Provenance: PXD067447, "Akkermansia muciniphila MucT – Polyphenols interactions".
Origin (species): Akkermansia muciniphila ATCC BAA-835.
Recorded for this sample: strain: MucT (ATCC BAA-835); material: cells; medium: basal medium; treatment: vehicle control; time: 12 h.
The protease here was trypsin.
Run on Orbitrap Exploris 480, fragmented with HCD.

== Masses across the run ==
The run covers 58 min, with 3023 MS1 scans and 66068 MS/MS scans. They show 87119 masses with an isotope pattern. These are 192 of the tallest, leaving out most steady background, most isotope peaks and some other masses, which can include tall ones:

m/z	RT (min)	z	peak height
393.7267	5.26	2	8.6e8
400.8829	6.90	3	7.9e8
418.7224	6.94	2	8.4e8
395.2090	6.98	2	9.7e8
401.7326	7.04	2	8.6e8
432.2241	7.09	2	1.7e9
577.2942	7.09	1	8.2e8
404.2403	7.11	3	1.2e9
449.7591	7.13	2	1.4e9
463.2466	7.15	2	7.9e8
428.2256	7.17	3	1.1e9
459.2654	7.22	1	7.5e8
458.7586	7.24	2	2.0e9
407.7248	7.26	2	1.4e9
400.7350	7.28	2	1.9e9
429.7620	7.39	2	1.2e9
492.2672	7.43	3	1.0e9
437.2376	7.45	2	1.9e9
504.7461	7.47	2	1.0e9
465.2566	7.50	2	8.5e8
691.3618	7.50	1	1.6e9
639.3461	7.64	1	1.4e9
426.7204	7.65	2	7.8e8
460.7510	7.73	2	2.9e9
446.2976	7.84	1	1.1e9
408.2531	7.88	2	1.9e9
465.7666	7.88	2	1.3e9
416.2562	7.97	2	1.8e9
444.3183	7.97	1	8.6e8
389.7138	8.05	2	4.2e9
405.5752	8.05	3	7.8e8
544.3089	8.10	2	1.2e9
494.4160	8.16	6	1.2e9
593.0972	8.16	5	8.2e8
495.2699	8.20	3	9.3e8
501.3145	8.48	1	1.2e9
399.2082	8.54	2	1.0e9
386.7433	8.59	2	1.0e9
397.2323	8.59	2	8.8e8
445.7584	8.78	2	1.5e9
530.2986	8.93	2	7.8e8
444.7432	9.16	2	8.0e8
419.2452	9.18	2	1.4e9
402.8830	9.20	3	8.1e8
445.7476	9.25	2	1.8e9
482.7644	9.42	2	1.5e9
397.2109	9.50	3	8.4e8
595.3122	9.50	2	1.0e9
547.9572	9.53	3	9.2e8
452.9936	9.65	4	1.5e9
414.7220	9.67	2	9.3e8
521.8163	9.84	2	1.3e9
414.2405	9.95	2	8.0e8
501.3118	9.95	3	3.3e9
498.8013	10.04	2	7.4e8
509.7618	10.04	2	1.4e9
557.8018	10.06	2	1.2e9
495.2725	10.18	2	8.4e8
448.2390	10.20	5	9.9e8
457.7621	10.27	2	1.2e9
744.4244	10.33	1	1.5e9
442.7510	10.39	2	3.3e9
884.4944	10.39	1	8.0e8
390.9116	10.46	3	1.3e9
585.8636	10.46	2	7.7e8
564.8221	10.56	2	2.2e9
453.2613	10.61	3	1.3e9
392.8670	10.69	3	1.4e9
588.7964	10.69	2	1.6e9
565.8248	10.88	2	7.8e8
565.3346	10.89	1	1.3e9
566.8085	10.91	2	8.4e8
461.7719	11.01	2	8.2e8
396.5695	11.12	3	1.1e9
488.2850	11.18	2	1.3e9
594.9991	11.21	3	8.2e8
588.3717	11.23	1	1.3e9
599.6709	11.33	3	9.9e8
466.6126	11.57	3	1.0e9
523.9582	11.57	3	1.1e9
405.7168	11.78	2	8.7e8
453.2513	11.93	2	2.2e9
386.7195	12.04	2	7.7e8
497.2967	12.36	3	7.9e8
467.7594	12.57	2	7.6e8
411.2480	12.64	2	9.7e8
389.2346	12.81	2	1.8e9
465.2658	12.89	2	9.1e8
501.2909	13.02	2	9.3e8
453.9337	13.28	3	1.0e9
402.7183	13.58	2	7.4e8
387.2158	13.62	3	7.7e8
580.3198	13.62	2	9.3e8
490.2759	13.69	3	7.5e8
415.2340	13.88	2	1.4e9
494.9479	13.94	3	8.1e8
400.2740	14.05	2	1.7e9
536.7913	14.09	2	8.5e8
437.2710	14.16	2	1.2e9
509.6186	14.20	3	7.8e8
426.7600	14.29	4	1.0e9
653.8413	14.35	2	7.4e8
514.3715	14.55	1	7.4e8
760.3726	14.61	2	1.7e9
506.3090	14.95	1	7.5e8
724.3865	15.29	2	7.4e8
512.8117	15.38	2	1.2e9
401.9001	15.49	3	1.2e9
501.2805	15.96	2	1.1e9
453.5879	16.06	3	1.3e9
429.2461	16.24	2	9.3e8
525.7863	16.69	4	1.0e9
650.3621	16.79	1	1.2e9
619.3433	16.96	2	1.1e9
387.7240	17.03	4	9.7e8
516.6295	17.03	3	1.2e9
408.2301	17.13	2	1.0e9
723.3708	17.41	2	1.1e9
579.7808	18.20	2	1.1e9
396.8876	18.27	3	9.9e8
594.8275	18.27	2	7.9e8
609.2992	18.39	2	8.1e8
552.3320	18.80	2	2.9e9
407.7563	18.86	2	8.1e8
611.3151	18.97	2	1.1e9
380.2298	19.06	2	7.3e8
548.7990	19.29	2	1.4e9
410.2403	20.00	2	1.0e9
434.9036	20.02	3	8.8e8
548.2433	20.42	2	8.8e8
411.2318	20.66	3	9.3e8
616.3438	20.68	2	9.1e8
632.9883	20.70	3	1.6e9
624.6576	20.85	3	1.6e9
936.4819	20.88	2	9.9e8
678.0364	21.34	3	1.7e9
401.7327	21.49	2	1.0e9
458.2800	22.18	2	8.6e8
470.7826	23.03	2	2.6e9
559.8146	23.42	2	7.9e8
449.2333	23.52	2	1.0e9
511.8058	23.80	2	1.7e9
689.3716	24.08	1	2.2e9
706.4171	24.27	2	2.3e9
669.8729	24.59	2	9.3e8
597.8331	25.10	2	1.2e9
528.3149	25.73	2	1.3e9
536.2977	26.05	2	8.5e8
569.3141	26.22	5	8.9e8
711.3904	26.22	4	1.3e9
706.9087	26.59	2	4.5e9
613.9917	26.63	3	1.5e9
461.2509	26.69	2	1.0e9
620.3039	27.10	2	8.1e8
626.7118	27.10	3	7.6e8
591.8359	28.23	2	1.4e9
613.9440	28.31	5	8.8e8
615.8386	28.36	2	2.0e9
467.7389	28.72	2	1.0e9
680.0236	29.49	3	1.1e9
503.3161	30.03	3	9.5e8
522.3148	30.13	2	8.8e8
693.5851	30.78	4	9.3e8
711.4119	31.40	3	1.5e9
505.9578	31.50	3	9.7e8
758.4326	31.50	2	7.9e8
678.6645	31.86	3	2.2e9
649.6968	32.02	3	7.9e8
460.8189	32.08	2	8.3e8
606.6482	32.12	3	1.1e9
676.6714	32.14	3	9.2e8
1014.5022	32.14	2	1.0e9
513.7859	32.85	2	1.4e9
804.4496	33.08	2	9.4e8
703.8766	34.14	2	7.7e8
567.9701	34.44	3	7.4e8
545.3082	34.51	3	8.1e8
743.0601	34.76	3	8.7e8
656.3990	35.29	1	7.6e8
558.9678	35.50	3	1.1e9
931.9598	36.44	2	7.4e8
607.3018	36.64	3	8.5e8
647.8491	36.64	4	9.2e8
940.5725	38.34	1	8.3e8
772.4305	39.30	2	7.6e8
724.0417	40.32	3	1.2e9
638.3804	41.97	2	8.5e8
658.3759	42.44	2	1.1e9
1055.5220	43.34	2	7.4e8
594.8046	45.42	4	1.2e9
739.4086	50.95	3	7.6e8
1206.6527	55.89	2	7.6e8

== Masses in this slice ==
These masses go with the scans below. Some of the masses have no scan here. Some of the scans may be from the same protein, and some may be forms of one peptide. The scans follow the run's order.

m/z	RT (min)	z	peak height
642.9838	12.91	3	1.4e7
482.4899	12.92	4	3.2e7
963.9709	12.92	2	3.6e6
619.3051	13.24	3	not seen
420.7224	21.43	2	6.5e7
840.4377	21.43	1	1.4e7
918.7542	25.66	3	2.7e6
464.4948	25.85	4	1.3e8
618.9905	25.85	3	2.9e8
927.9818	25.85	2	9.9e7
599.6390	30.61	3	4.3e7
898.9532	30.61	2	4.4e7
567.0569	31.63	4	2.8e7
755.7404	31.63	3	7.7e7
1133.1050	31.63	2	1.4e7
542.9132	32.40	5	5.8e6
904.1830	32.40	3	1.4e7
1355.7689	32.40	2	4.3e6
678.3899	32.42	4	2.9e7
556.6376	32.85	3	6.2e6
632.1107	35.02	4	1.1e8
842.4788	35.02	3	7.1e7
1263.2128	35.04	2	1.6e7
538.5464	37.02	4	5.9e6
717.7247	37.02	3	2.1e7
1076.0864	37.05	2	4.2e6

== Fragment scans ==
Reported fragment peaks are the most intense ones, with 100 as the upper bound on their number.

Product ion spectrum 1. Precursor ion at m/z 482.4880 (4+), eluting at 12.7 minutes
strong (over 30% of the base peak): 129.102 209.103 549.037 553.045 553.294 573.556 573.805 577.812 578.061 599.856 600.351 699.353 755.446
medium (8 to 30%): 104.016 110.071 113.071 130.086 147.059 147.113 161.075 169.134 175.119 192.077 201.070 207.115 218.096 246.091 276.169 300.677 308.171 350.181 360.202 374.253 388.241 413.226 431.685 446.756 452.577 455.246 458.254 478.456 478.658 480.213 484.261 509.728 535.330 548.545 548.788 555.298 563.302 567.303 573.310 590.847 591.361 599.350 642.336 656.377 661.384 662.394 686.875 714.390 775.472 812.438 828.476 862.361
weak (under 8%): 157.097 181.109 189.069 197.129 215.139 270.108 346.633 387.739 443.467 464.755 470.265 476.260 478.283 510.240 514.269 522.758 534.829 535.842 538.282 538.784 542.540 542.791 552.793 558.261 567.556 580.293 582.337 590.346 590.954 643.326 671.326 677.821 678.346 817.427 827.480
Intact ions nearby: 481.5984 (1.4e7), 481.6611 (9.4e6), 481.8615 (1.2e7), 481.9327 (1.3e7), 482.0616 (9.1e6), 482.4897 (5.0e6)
First choice: GVC[Propionamide]QHHDLGPLGSAAHTR
Certainty: favoured
Other candidates: -
Fragment ions: 129.102: a2, 699.353: y7, 484.261: y4, 509.728: b9 2+, 175.119: y1, 413.226: y3, 455.246: y9 2+, 642.336: y6, 812.438: y8, 555.298: y5, 110.071: imm(H), 207.115: y3 2+, 276.169: y2, 350.181: y7 2+, 443.467: y16 4+, 157.097: b2, 538.282: y5-NH3, 677.821: b13-H2O 2+, 590.954: y16 3+, 558.261: b10 2+

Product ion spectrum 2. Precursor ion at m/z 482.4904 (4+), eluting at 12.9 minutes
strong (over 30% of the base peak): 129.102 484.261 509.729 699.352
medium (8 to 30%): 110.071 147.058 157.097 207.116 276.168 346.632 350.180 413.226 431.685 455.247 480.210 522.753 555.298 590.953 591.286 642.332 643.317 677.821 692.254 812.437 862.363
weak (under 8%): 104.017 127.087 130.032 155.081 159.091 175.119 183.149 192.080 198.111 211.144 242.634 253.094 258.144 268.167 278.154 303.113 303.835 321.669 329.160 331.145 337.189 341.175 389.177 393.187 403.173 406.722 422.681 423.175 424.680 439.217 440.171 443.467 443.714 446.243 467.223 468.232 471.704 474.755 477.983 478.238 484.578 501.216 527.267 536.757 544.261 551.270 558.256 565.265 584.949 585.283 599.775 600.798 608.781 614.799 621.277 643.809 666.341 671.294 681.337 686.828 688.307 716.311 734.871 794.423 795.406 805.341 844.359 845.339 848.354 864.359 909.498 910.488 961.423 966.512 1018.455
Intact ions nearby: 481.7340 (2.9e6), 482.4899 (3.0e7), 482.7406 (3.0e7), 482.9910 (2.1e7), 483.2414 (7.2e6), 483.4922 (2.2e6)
First choice: GVC[Propionamide]QHHDLGPLGSAAHTR
Certainty: probable
Other candidates: -
Fragment ions: 129.102: a2, 699.352: y7, 484.261: y4, 509.729: b9 2+, 413.226: y3, 642.332: y6, 812.437: y8, 555.298: y5, 591.286: y16 3+ 13C, 455.247: y9 2+, 110.071: imm(H), 590.953: y16 3+, 643.317: b12 2+, 207.116: y3 2+, 350.180: y7 2+, 276.168: y2, 157.097: b2, 677.821: b13-H2O 2+, 321.669: y6 2+, 558.256: b10 2+, 278.154: y5 2+, 424.680: b7 2+, 183.149: internal PL-CO, 585.283: b17 3+ 13C, 468.232: y17 4+, 155.081: internal GP, 443.714: y16 4+ 13C, 242.634: y4 2+, 1018.455: b9, 258.144: internal LGS, 443.467: y16 4+, 127.087: internal GP-CO, 666.341: y13 2+, 175.119: y1, 966.512: y10, 614.799: b11 2+, 440.171: internal C[Propionamide]QH, 681.337: y7-H2O, 909.498: y9, 734.871: y14 2+, 341.175: y7-H2O 2+, 268.167: internal LGP, 406.722: y8 2+, 584.949: b17 3+, 477.983: parent-H2O 4+, 303.835: y9 3+, 474.755: y10-H2O 2+, 848.354: b7, 794.423: y8-H2O, 303.113: internal C[Propionamide]Q, 686.828: b13 2+, 795.406: y8-NH3, 331.145: b3, 501.216: b9-NH3 2+, 211.144: internal PL, 198.111: y3-H2O 2+, 253.094: internal HD, 961.423: b8, 478.238: parent-NH3 4+, 446.243: y9-H2O 2+, 551.270: b16 3+

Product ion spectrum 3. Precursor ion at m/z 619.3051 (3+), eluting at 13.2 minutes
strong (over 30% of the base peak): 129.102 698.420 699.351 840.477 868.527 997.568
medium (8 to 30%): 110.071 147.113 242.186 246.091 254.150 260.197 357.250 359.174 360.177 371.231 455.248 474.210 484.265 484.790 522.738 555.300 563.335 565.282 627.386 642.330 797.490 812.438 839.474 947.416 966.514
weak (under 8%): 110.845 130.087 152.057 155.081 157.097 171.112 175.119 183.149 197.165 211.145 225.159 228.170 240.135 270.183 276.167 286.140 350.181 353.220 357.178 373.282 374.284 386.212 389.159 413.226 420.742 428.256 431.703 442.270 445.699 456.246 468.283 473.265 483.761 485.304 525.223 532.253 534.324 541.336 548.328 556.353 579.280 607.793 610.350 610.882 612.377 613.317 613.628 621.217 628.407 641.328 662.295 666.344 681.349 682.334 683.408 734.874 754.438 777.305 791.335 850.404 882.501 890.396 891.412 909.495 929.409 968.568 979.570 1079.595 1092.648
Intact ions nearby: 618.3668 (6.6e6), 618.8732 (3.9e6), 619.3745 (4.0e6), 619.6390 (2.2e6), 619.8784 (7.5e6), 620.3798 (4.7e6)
Compared with scan 2, this peptide measures about 71.04 Da lighter. The peaks in common include that scan's y7, y7 2+, y8, y9, y9 2+, y10, y13 2+ and y14 2+. Moved by the same mass, divided by the ion's charge: scan 2's b7 to 777.305, b7 2+ to 389.159, b8 to 890.396, b9 to 947.416, b9 2+ to 474.210.
First choice: GVCQHHDLGPLGSAAHTR
Certainty: secure
Other candidates: -
Fragment ions: 129.102: a2, 699.351: y7, 947.416: b9, 474.210: b9 2+, 522.738: b10 2+, 812.438: y8, 642.330: y6, 484.265: y4, 455.248: y9 2+, 555.300: y5, 110.071: imm(H), 966.514: y10, 777.305: b7, 850.404: y16 2+, 909.495: y9, 579.280: b11 2+, 890.396: b8, 389.159: b7 2+, 607.793: b12 2+, 413.226: y3, 286.140: internal DLG, 157.097: b2, 666.344: y13 2+, 483.761: y10 2+, 525.223: b5, 613.628: parent-NH3 3+, 734.874: y14 2+, 175.119: y1, 350.181: y7 2+, 276.167: y2, 929.409: b9-H2O, 682.334: y7-NH3, 681.349: y7-H2O, 445.699: b8 2+, 1079.595: y11
Probable co-eluting peptide: LKEAVAAAQPLK (2+, m/z 619.88): 147.113: y1, 242.186: b2, 260.197: y2, 357.250: y3, 371.231: b3, 541.336: b5, 627.386: y6, 683.408: b7, 698.420: y7, 797.490: y8, 868.527: y9, 882.501: b9, 997.568: y10, 1092.648: b11

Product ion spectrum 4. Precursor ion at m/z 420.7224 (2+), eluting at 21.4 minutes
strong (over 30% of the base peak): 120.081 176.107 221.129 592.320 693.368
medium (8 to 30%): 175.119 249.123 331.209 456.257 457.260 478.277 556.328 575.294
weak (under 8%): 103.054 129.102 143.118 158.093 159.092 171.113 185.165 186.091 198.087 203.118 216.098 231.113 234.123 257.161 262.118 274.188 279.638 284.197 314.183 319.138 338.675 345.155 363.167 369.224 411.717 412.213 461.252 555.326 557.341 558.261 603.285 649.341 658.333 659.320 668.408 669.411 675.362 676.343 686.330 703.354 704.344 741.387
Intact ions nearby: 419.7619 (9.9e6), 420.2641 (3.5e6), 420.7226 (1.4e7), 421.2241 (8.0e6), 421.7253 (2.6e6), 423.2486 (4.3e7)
First choice: FTNFGVR
Certainty: secure
Other candidates: -
Fragment ions: 120.081: imm(F), 592.320: y5, 693.368: y6, 221.129: a2, 478.277: y4, 331.209: y3, 575.294: y5-NH3, 175.119: y1, 249.123: b2, 676.343: y6-NH3, 231.113: b2-H2O, 675.362: y6-H2O, 345.155: b3-H2O, 216.098: internal TN, 314.183: y3-NH3, 461.252: y4-NH3, 274.188: y2, 234.123: internal NF-CO, 158.093: y1-NH3, 319.138: internal NFG, 262.118: internal NF, 363.167: b3, 411.717: parent-H2O 2+, 338.675: y6-NH3 2+, 257.161: y2-NH3, 198.087: internal TN-H2O, 412.213: parent-NH3 2+
Probable co-eluting peptide: GLIVSPPR (2+, m/z 419.76): 171.113: b2, 284.197: b3, 369.224: y3, 456.257: y4, 555.326: y5, 668.408: y6

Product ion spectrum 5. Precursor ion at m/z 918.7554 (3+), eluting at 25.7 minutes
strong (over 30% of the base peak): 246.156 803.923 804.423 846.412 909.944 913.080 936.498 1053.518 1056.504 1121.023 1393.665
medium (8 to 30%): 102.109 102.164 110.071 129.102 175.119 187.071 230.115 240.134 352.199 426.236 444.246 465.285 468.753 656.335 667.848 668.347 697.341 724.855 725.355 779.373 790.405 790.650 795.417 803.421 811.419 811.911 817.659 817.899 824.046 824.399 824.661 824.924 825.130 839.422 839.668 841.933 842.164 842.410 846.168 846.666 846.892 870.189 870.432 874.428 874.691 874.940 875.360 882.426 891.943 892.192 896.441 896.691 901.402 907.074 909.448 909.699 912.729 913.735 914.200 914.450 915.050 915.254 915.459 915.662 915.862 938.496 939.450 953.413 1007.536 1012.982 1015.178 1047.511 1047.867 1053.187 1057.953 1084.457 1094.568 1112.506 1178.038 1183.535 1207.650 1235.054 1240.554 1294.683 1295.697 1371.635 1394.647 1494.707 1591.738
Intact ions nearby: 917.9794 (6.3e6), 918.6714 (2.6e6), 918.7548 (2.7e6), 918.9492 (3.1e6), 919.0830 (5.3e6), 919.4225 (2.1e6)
First choice: EGVNNESFNEWHERDVVNLC[Propionamide]HR
Certainty: uncertain
Other candidates: -
Fragment ions: 1056.504: y16 2+, 913.080: parent-NH3 3+, 1121.023: y17 2+, 1178.038: y18 2+, 817.899: y12 2+, 1012.982: y15 2+, 1235.054: y19 2+, 939.450: y14 2+, 110.071: imm(H), 175.119: y1, 187.071: b2, 725.355: y11 2+ 13C, 724.855: y11 2+, 882.426: y13 2+, 1112.506: y17-NH3 2+, 656.335: y10 2+

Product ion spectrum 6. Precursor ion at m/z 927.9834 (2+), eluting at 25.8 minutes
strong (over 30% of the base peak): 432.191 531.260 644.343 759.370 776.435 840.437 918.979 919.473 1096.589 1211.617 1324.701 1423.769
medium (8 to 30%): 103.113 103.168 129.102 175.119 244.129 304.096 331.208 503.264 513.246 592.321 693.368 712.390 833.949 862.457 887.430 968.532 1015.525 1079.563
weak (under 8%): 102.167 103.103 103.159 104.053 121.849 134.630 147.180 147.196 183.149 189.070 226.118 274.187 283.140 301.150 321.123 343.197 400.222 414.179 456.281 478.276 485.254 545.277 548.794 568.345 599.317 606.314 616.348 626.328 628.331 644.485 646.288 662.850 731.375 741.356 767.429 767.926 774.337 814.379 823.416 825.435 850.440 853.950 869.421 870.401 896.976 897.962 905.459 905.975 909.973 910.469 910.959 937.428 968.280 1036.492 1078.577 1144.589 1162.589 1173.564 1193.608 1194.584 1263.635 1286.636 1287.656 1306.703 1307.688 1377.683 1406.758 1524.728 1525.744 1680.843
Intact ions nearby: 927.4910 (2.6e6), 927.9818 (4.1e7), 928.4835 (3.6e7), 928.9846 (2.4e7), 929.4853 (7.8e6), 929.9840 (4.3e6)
Relative to scan 4, the neutral mass is about 1014.52 Da heavier. The peaks in common include scan 4's y1, y2, y3, y4, y5 and y6. Shifted by that mass: scan 4's b2 to 1263.635 (b11 here), b3 to 1377.683 (b12 here).
First choice: MGDKVIDQKFTNFGVR
Certainty: secure
Other candidates: -
Fragment ions: 1324.701: y11, 1211.617: y10, 531.260: b5, 1096.589: y9, 919.473: parent-NH3 2+, 840.437: y7, 759.370: b7, 644.343: b6, 432.191: b4, 776.435: y13 2+, 918.979: parent-H2O 2+, 1423.769: y12, 968.532: y8, 513.246: b5-H2O, 693.368: y6, 503.264: a5, 244.129: internal DK, 175.119: y1, 1015.525: b9, 862.457: y15 2+, 887.430: b8, 592.321: y5, 1079.563: y9-NH3, 833.949: y14 2+, 304.096: b3, 712.390: y12 2+, 331.208: y3, 478.276: y4, 1194.584: y10-NH3, 1162.589: b10, 301.150: internal GDK, 616.348: a6, 414.179: b4-H2O, 662.850: y11 2+, 400.222: internal GDKV, 1144.589: b10-H2O, 1680.843: b15, 741.356: b7-H2O, 104.053: imm(M), 767.926: y13-NH3 2+, 343.197: internal DKV, 456.281: internal DKVI, 1263.635: b11, 1193.608: y10-H2O, 1078.577: y9-H2O, 870.401: b8-NH3, 189.070: b2, 606.314: y10 2+, 626.328: b6-H2O, 869.421: b8-H2O, 853.950: y15-NH3 2+, 825.435: y14-NH3 2+, 274.187: y2, 823.416: y7-NH3, 1377.683: b12, 731.375: a7, 548.794: y9 2+, 767.429: y13-H2O 2+
Probable co-eluting peptide: LAGGVAVIHVGAATETEMK (2+, m/z 927.50): 568.345: b7, 937.428: y9, 1036.492: y10, 1173.564: y11, 1286.636: y12

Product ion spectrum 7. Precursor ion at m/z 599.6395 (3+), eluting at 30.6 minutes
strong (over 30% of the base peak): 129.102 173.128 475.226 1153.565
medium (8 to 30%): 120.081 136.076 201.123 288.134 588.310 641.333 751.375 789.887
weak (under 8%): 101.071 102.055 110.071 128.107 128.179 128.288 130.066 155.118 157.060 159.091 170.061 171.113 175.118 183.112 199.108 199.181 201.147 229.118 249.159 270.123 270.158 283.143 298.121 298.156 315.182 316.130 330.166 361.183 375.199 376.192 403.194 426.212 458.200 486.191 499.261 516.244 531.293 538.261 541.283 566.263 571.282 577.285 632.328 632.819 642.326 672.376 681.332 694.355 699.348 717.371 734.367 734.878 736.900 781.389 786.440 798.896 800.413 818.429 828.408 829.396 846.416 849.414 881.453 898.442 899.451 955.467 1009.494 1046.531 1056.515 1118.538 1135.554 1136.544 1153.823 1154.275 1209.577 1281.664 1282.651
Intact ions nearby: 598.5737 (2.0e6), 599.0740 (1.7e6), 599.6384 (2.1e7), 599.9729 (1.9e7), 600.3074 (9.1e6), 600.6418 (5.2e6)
First choice: TVEWKPTGFYLNGER
Certainty: secure
Other candidates: -
Fragment ions: 173.128: a2, 1153.565: y10, 475.226: y4, 588.310: y5, 201.123: b2, 136.076: imm(Y), 641.333: y11 2+, 751.375: y6, 789.887: y13-H2O 2+, 288.134: internal EW-CO, 120.081: imm(F), 798.896: y13 2+, 955.467: y8, 1056.515: y9, 361.183: y3, 577.285: y10 2+, 315.182: internal WK, 298.121: internal EW-H2O, 175.118: y1, 159.091: imm(W), 1046.531: b9, 1136.544: y10-NH3, 316.130: internal EW, 330.166: b3, 734.367: y12 2+, 458.200: y4-NH3, 899.451: b8, 898.442: y7, 632.328: y11-H2O 2+, 632.819: y11-NH3 2+, 1281.664: y11, 403.194: internal PTGF, 1135.554: y10-H2O, 566.263: internal PTGFY, 571.282: y5-NH3, 376.192: y6 2+, 881.453: b8-H2O, 102.055: imm(E), 183.112: b2-H2O, 199.108: internal PT, 229.118: internal VE, 516.244: b4, 171.113: internal PT-CO

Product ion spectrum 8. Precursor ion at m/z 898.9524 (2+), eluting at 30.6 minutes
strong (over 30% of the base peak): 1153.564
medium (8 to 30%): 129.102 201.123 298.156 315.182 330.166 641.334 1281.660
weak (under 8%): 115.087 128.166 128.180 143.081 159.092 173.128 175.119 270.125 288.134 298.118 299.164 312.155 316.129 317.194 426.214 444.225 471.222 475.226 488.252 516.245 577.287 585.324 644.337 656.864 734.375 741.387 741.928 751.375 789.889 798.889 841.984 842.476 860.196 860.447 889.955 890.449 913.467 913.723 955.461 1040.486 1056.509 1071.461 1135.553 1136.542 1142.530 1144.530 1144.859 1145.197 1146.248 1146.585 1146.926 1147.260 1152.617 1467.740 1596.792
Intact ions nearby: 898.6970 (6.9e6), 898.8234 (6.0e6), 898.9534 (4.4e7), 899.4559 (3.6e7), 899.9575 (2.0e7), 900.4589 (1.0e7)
Same neutral mass as scan 7, in a different charge state and at about the same time. Shared peaks include scan 7's y8, y9, y10, y10 2+, y11, y11 2+, y12 2+ and y13 2+.
First choice: TVEWKPTGFYLNGER
Certainty: secure
Other candidates: -
Fragment ions: 1153.564: y10, 330.166: b3, 201.123: b2, 315.182: internal WK, 1281.660: y11, 641.334: y11 2+, 159.092: imm(W), 173.128: a2, 516.245: b4, 316.129: internal EW, 488.252: a4, 734.375: y12 2+, 1056.509: y9, 955.461: y8, 798.889: y13 2+, 1136.542: y10-NH3, 175.119: y1, 288.134: internal EW-CO, 1467.740: y12, 789.889: y13-H2O 2+, 1135.553: y10-H2O, 577.287: y10 2+, 751.375: y6, 890.449: parent-NH3 2+, 298.118: internal EW-H2O, 1596.792: y13, 444.225: internal EWK, 426.214: internal EWK-H2O, 312.155: b3-H2O, 889.955: parent-H2O 2+, 741.387: b6, 475.226: y4, 644.337: b5

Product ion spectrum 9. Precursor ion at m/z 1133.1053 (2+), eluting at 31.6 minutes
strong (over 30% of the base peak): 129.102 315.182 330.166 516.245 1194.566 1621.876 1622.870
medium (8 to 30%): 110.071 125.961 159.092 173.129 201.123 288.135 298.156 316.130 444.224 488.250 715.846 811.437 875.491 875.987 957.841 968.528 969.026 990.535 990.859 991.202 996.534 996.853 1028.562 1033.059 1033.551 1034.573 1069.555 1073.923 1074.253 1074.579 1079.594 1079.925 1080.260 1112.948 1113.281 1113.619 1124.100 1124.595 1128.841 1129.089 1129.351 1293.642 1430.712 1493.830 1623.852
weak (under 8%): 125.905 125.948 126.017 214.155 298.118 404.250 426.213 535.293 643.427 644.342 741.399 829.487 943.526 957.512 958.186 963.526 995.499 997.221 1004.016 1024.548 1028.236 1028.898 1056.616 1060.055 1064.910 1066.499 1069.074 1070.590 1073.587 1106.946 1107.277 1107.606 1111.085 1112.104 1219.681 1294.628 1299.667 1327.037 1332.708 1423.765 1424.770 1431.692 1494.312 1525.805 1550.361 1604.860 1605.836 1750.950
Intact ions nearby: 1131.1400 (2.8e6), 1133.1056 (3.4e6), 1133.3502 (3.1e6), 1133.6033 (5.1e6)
Compared with scan 7, this peptide measures about 468.30 Da heavier. The peaks in common include that scan's b2, b3 and b4. Shifted by that mass: scan 7's y1 to 643.427 (y5 here), y3 to 829.487 (y7 here), y4 to 943.526 (y8 here), y5 to 1056.616 (y9 here), y6 to 1219.681 (y10 here).
First choice: TVEWKPTGFYLNGERVQLK
Certainty: secure
Other candidates: -
Fragment ions: 1622.870: y14 13C, 1621.876: y14, 330.166: b3, 129.102: y1-H2O, 516.245: b4, 1124.595: parent-NH3 2+, 969.026: y16 2+ 13C, 201.123: b2, 875.987: y15 2+ 13C, 159.092: imm(W), 875.491: y15 2+, 968.528: y16 2+, 811.437: y14 2+, 488.250: a4, 173.129: a2, 1124.100: parent-H2O 2+, 1033.059: y17 2+, 444.224: internal EWK, 1219.681: y10, 943.526: y8, 1604.860: y14-NH3, 1024.548: y17-NH3 2+, 741.399: b6, 829.487: y7, 1424.770: y12 13C, 1423.765: y12, 1060.055: b18 2+, 643.427: y5, 1056.616: y9, 644.342: b5, 426.213: internal EWK-H2O, 1073.587: y18-H2O 2+

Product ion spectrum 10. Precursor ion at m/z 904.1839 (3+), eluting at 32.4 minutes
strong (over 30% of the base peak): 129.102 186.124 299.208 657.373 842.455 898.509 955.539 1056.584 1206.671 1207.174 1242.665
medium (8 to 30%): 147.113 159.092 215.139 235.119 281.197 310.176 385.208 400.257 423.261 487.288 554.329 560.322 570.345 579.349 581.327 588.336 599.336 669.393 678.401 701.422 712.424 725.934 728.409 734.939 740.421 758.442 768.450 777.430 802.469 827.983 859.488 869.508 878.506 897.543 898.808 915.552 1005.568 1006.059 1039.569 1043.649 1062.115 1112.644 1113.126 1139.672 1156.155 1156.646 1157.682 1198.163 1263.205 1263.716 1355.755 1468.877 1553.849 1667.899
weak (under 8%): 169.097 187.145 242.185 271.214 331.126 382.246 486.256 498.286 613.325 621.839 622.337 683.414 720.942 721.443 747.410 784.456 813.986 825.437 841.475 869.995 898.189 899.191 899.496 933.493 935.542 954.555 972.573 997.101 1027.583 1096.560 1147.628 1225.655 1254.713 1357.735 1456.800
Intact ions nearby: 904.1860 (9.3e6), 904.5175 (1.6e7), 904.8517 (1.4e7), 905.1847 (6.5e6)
First choice: GKITSTLTLKNPTLWTLNAPHLYK
Certainty: secure
Other candidates: -
Fragment ions: 129.102: y1-H2O, 1242.665: y10, 1056.584: y9, 186.124: b2, 657.373: y5, 842.455: y7, 955.539: y8, 1207.174: y21 2+ 13C, 299.208: b3, 1206.671: y21 2+, 898.509: y15 2+, 1553.849: y13, 281.197: b3-H2O, 728.409: y6, 1355.755: y11, 1263.716: y22 2+ 13C, 915.552: b9, 400.257: b4, 734.939: b14 2+, 1157.682: b11, 310.176: y2, 678.401: b13 2+, 701.422: b7, 777.430: y13 2+, 802.469: b8, 1156.155: y20 2+, 423.261: y3, 1198.163: y21-NH3 2+, 159.092: imm(W), 878.506: b16 2+, 1043.649: b10, 1263.205: y22 2+, 827.983: b15 2+, 487.288: b5, 669.393: b13-H2O 2+, 725.934: b14-H2O 2+, 1667.899: y14, 215.139: internal IT, 897.543: b9-H2O, 235.119: internal PH, 579.349: b11 2+, 570.345: b11-H2O 2+, 588.336: b6, 1005.568: y17 2+, 869.508: b16-H2O 2+, 1062.115: y18 2+, 1139.672: b11-H2O, 560.322: y4, 1039.569: y9-NH3, 147.113: y1, 1468.877: b14, 187.145: internal IT-CO, 683.414: b7-H2O, 169.097: b2-NH3, 613.325: y10-NH3 2+, 1027.583: b19 2+, 898.189: parent-H2O 3+, 1456.800: y12, 242.185: internal KI, 784.456: b8-H2O, 622.337: y10 2+ 13C, 1254.713: y22-NH3 2+, 869.995: b16-NH3 2+, 825.437: y7-NH3, 271.214: a3, 1147.628: y20-NH3 2+, 382.246: b4-H2O, 621.839: y10 2+

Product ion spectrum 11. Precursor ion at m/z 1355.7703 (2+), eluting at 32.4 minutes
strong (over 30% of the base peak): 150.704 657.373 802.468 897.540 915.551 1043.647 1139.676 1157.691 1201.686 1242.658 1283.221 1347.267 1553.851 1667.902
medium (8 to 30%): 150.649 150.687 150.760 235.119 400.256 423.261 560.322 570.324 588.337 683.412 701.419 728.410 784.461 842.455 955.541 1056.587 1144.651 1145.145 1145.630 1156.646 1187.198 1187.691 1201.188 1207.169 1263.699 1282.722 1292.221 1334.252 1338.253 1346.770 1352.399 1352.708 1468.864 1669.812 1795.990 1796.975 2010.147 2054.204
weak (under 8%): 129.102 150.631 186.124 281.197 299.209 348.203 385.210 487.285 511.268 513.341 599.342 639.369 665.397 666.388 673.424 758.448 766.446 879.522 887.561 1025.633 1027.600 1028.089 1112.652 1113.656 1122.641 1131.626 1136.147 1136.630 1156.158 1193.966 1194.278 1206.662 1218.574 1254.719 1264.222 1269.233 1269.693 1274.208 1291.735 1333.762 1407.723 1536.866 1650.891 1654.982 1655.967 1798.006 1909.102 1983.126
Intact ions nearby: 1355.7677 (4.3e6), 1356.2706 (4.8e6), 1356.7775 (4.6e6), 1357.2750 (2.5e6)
Same neutral mass as scan 10, in a different charge state and at about the same time. Shared peaks include scan 10's y7, y8, y9, y10, y13, y14, y20 2+ and y21 2+.
First choice: GKITSTLTLKNPTLWTLNAPHLYK
Certainty: secure
Other candidates: -
Fragment ions: 657.373: y5, 1347.267: parent-NH3 2+, 1553.851: y13, 1157.691: b11, 915.551: b9, 1043.647: b10, 1283.221: b23 2+ 13C, 1667.902: y14, 1201.686: b22 2+ 13C, 1139.676: b11-H2O, 802.468: b8, 897.540: b9-H2O, 1242.658: y10, 701.419: b7, 1056.587: y9, 728.410: y6, 1145.145: b21 2+ 13C, 1346.770: parent-H2O 2+, 842.455: y7, 1282.722: b23 2+, 1201.188: b22 2+, 784.461: b8-H2O, 1795.990: y15, 1144.651: b21 2+, 683.412: b7-H2O, 955.541: y8, 1207.169: y21 2+ 13C, 588.337: b6, 1468.864: b14, 235.119: internal PH, 560.322: y4, 423.261: y3, 570.324: b6-H2O, 2010.147: y17, 400.256: b4, 2054.204: b19, 1909.102: y16, 129.102: y1-H2O, 299.209: b3, 186.124: b2, 1027.600: b19 2+, 348.203: internal PHL, 487.285: b5, 887.561: a9, 1650.891: y14-NH3, 1274.208: b23-NH3 2+, 1654.982: b15, 511.268: internal PHLY, 673.424: a7, 1136.147: b21-NH3 2+, 281.197: b3-H2O, 1206.662: y21 2+, 1156.158: y20 2+, 1983.126: b18, 1025.633: b10-H2O

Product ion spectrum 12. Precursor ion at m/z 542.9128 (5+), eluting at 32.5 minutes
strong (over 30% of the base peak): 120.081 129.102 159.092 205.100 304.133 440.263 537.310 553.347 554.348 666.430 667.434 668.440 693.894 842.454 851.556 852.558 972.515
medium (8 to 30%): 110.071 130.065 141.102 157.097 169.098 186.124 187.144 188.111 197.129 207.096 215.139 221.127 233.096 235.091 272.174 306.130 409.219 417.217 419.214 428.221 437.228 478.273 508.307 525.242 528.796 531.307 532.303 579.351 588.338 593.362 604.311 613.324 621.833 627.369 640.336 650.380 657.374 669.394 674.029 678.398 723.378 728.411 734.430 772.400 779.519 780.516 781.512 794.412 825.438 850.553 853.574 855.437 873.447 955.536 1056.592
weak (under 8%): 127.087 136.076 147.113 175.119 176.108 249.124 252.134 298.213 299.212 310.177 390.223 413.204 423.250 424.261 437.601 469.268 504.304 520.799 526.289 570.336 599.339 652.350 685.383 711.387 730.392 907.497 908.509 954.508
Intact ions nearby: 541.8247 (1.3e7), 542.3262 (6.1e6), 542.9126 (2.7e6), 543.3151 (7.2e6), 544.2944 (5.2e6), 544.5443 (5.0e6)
Same neutral mass as scan 11, in a different charge state and at about the same time. The peaks in common include scan 11's b2, b3, b6, y5, y6, y7, y8 and y9.
First choice: GKITSTLTLKNPTLWTLNAPHLYK
Certainty: secure
Other candidates: -
Fragment ions: 159.092: imm(W), 129.102: y1-H2O, 842.454: y7, 657.374: y5, 588.338: b6, 955.536: y8, 728.411: y6, 669.394: b13-H2O 2+, 1056.592: y9, 186.124: b2, 528.796: y9 2+, 678.398: b13 2+, 579.351: b11 2+, 613.324: y10-NH3 2+, 640.336: y5-NH3, 825.438: y7-NH3, 110.071: imm(H), 478.273: y8 2+, 141.102: b3-H2O 2+, 169.098: b2-NH3, 621.833: y10 2+, 147.113: y1, 136.076: imm(Y), 310.177: y2, 299.212: b3, 685.383: b19 3+, 711.387: y6-NH3, 570.336: b6-H2O, 599.339: y15 3+
Probable co-eluting peptide: TMALLIPAPR (2+, m/z 541.82): 175.119: y1, 233.096: b2, 272.174: y2, 304.133: b3, 417.217: b4, 440.263: y4, 553.347: y5, 666.430: y6, 779.519: y7, 850.553: y8

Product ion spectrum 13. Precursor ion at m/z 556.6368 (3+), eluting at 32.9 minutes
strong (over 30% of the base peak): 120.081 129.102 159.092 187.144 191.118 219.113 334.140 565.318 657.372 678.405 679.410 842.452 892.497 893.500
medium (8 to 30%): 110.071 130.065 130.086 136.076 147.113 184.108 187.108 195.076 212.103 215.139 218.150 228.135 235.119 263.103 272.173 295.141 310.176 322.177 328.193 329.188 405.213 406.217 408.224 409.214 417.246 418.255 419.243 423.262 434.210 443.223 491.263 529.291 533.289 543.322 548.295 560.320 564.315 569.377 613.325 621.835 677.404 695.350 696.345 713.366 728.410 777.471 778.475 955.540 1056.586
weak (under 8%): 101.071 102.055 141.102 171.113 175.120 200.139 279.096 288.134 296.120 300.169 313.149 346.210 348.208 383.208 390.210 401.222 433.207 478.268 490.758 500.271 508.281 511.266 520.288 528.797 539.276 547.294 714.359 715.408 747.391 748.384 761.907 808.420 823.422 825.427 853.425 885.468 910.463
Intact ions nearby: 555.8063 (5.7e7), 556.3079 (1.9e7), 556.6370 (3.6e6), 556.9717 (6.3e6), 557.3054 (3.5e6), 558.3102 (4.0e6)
Compared with scan 11, the neutral mass is about 1042.64 Da lighter. Shared peaks include scan 11's y3, y4, y5, y6, y7, y8 and y9.
First choice: NPTLWTLNAPHLYK
Certainty: secure
Other candidates: -
Fragment ions: 657.372: y5, 842.452: y7, 159.092: imm(W), 129.102: y1-H2O, 329.188: y5 2+, 955.540: y8, 1056.586: y9, 728.410: y6, 147.113: y1, 212.103: b2, 295.141: b3-H2O, 195.076: b2-NH3, 110.071: imm(H), 613.325: y10-NH3 2+, 713.366: b6, 310.176: y2, 560.320: y4, 408.224: b4-H2O, 130.086: y1-NH3, 423.262: y3, 695.350: b6-H2O, 136.076: imm(Y), 184.108: a2, 419.243: internal APHL, 621.835: y10 2+, 478.268: y8 2+, 528.797: y9 2+, 825.427: y7-NH3, 511.266: internal PHLY, 313.149: b3, 520.288: y9-NH3 2+
Probable co-eluting peptide: AFDVIFAQAK (2+, m/z 555.30): 218.150: y2, 219.113: b2, 334.140: b3, 346.210: y3, 417.246: y4, 433.207: b4, 564.315: y5

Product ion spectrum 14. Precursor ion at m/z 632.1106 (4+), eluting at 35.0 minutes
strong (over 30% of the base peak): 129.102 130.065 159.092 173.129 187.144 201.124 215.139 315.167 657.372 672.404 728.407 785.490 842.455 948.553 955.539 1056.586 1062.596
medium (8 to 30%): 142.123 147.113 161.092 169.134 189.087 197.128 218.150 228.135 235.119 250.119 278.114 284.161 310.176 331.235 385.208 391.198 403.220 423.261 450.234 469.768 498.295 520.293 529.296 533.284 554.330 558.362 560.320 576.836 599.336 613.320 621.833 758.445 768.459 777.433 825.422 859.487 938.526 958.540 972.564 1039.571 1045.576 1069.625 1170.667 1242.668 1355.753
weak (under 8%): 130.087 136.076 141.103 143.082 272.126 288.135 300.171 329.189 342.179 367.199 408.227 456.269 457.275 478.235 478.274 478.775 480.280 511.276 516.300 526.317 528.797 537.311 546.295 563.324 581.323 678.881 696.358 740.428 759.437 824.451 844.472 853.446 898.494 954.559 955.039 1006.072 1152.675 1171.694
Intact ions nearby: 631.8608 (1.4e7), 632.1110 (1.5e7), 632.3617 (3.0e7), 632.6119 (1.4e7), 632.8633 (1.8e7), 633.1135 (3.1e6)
Compared with scan 11, the neutral mass is about 185.11 Da lighter. Recurring here: scan 11's y3, y4, y5, y6, y7, y8, y9 and y10. Shifted by that mass: scan 11's b4 to 215.139 (b2 here), b6 to 403.220 (b4 here), b7 to 516.300 (b5 here), b11 to 972.564 (b9 here).
First choice: ITSTLTLKNPTLWTLNAPHLYK
Certainty: secure
Other candidates: -
Fragment ions: 842.455: y7, 657.372: y5, 159.092: imm(W), 187.144: a2, 1056.586: y9, 215.139: b2, 955.539: y8, 129.102: y1-H2O, 728.407: y6, 1242.668: y10, 147.113: y1, 284.161: b3-H2O, 310.176: y2, 385.208: b4-H2O, 1069.625: b10, 576.836: b11-H2O 2+, 197.128: b2-H2O, 235.119: internal PH, 621.833: y10 2+, 423.261: y3, 613.320: y10-NH3 2+, 189.087: internal TS, 1170.667: b11, 1039.571: y9-NH3, 825.422: y7-NH3, 599.336: y15 3+, 403.220: b4, 972.564: b9, 1355.753: y11, 228.135: internal LN, 498.295: b5-H2O, 161.092: internal TS-CO, 560.320: y4, 529.296: y9 2+ 13C, 777.433: y13 2+, 136.076: imm(Y), 528.797: y9 2+, 526.317: b10-H2O 2+, 457.275: internal TLKN, 478.775: y8 2+ 13C, 516.300: b5, 954.559: b9-H2O, 130.087: y1-NH3, 288.135: internal WT, 329.189: y5 2+, 955.039: y16 2+, 478.274: y8 2+, 898.494: y15 2+, 1152.675: b11-H2O, 300.171: internal LW

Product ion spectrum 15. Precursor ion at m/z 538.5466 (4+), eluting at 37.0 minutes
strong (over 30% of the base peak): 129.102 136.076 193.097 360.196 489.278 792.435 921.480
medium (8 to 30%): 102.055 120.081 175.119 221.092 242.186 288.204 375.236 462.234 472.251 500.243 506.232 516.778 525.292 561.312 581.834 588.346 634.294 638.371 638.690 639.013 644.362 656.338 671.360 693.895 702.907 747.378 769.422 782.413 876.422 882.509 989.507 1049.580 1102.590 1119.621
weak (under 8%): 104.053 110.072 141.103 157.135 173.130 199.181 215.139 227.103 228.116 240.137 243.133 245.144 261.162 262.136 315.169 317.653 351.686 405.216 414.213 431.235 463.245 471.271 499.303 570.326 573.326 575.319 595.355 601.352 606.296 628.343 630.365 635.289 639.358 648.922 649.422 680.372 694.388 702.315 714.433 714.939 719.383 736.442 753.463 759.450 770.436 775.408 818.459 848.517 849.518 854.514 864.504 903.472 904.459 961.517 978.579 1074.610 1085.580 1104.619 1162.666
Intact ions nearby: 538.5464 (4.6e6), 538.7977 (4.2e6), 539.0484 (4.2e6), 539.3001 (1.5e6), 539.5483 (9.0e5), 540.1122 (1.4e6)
First choice: GYERQIEILKEFGVNSIR
Certainty: secure
Other candidates: -
Fragment ions: 489.278: y4, 193.097: a2, 921.480: y8, 136.076: imm(Y), 792.435: y7, 375.236: y3, 1102.590: b9, 876.422: b7, 644.362: y16 3+, 634.294: b5, 525.292: y9 2+, 638.371: y11 2+, 989.507: b8, 175.119: y1, 462.234: internal KEFG, 747.378: b6, 581.834: y10 2+, 782.413: b13 2+, 1049.580: y9, 472.251: y4-NH3, 506.232: b4, 671.360: b11-H2O 2+, 693.895: y12-H2O 2+, 102.055: imm(E), 288.204: y2, 221.092: b2, 120.081: imm(F), 588.346: y5, 242.186: internal LK, 516.778: y9-NH3 2+, 694.388: y12-NH3 2+, 628.343: y6-NH3, 719.383: a6, 680.372: b11 2+, 904.459: y8-NH3, 215.139: internal IE-CO, 775.408: y7-NH3, 243.133: internal IE, 606.296: a5, 245.144: y4 2+, 601.352: y15 3+, 414.213: internal ERQ, 405.216: internal KEF, 317.653: b5 2+, 471.271: y4-H2O, 315.169: internal NSI, 903.472: y8-H2O, 573.326: y10-NH3 2+, 1162.666: y10, 961.517: a8

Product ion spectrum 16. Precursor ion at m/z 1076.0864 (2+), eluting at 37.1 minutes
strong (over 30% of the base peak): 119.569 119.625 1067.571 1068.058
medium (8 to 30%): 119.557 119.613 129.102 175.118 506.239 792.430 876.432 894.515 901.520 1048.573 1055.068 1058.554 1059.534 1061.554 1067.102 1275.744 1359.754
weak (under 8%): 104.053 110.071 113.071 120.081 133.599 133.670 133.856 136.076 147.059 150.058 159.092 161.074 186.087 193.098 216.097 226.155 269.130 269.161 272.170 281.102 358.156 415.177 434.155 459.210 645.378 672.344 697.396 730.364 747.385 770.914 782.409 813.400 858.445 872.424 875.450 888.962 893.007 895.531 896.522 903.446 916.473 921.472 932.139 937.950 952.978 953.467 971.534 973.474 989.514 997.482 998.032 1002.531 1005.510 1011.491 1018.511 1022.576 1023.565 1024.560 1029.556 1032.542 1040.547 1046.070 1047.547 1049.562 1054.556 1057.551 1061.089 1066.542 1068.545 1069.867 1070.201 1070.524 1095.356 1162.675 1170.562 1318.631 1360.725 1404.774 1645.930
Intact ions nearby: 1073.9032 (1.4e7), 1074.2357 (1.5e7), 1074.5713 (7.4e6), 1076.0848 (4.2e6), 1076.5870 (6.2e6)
Same neutral mass as scan 15, in a different charge state and at about the same time. The peaks in common include scan 15's b7, b8, b13 2+, y1, y7, y8, y9 and y10.
First choice: GYERQIEILKEFGVNSIR
Certainty: secure
Other candidates: -
Fragment ions: 1067.571: parent-NH3 2+, 901.520: y15 2+, 175.118: y1, 792.430: y7, 876.432: b7, 506.239: b4, 1275.744: y11, 136.076: imm(Y), 989.514: b8, 921.472: y8, 1049.562: y9, 1162.675: y10, 1645.930: y14, 1404.774: y12, 120.081: imm(F), 893.007: y15-NH3 2+, 888.962: b15 2+, 747.385: b6, 1032.542: y9-NH3, 193.098: a2, 730.364: b6-NH3, 782.409: b13 2+, 645.378: y6

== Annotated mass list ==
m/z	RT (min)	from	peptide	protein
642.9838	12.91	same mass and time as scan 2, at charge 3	GVC[Propionamide]QHHDLGPLGSAAHTR	Glycoside hydrolase family 2 sugar binding (B2UMS6)
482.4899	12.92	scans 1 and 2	GVC[Propionamide]QHHDLGPLGSAAHTR	Glycoside hydrolase family 2 sugar binding (B2UMS6)
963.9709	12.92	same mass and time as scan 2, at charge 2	GVC[Propionamide]QHHDLGPLGSAAHTR	Glycoside hydrolase family 2 sugar binding (B2UMS6)
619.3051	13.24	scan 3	GVCQHHDLGPLGSAAHTR	Glycoside hydrolase family 2 sugar binding (B2UMS6)
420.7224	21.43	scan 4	FTNFGVR	Glycoside hydrolase family 2 sugar binding (B2UMS6)
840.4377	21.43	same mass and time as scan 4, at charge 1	FTNFGVR	Glycoside hydrolase family 2 sugar binding (B2UMS6)
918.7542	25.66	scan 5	EGVNNESFNEWHERDVVNLC[Propionamide]HR (uncertain)	Glycoside hydrolase family 2 sugar binding (B2UMS6), if the peptide is right
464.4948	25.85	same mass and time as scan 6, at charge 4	MGDKVIDQKFTNFGVR	Glycoside hydrolase family 2 sugar binding (B2UMS6)
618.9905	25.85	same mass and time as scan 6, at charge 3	MGDKVIDQKFTNFGVR	Glycoside hydrolase family 2 sugar binding (B2UMS6)
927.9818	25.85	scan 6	MGDKVIDQKFTNFGVR	Glycoside hydrolase family 2 sugar binding (B2UMS6)
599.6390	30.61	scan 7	TVEWKPTGFYLNGER	Glycoside hydrolase family 2 sugar binding (B2UMS6)
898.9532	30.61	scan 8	TVEWKPTGFYLNGER	Glycoside hydrolase family 2 sugar binding (B2UMS6)
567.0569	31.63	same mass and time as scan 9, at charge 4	TVEWKPTGFYLNGERVQLK	Glycoside hydrolase family 2 sugar binding (B2UMS6)
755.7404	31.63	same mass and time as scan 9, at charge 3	TVEWKPTGFYLNGERVQLK	Glycoside hydrolase family 2 sugar binding (B2UMS6)
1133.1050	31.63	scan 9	TVEWKPTGFYLNGERVQLK	Glycoside hydrolase family 2 sugar binding (B2UMS6)
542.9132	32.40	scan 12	GKITSTLTLKNPTLWTLNAPHLYK	Glycoside hydrolase family 2 sugar binding (B2UMS6)
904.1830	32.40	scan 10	GKITSTLTLKNPTLWTLNAPHLYK	Glycoside hydrolase family 2 sugar binding (B2UMS6)
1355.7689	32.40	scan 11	GKITSTLTLKNPTLWTLNAPHLYK	Glycoside hydrolase family 2 sugar binding (B2UMS6)
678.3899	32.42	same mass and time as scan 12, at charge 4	GKITSTLTLKNPTLWTLNAPHLYK	Glycoside hydrolase family 2 sugar binding (B2UMS6)
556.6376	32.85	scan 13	NPTLWTLNAPHLYK	Glycoside hydrolase family 2 sugar binding (B2UMS6)
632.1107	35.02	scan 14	ITSTLTLKNPTLWTLNAPHLYK	Glycoside hydrolase family 2 sugar binding (B2UMS6)
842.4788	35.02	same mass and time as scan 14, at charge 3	ITSTLTLKNPTLWTLNAPHLYK	Glycoside hydrolase family 2 sugar binding (B2UMS6)
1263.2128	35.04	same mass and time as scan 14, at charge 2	ITSTLTLKNPTLWTLNAPHLYK	Glycoside hydrolase family 2 sugar binding (B2UMS6)
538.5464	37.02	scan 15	GYERQIEILKEFGVNSIR	Glycoside hydrolase family 2 sugar binding (B2UMS6)
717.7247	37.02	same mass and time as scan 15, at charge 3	GYERQIEILKEFGVNSIR	Glycoside hydrolase family 2 sugar binding (B2UMS6)
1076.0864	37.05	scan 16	GYERQIEILKEFGVNSIR	Glycoside hydrolase family 2 sugar binding (B2UMS6)

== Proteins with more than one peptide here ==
- Scans 2, 3, 4, 6, 7, 8, 9, 10, 11, 12, 13, 14, 15 and 16: 9 peptides of Glycoside hydrolase family 2 sugar binding (Amuc_0290, B2UMS6). These scans cover residues 403-426 and 433-503 of its 986 residues. Scans 1 and 5 may belong here too.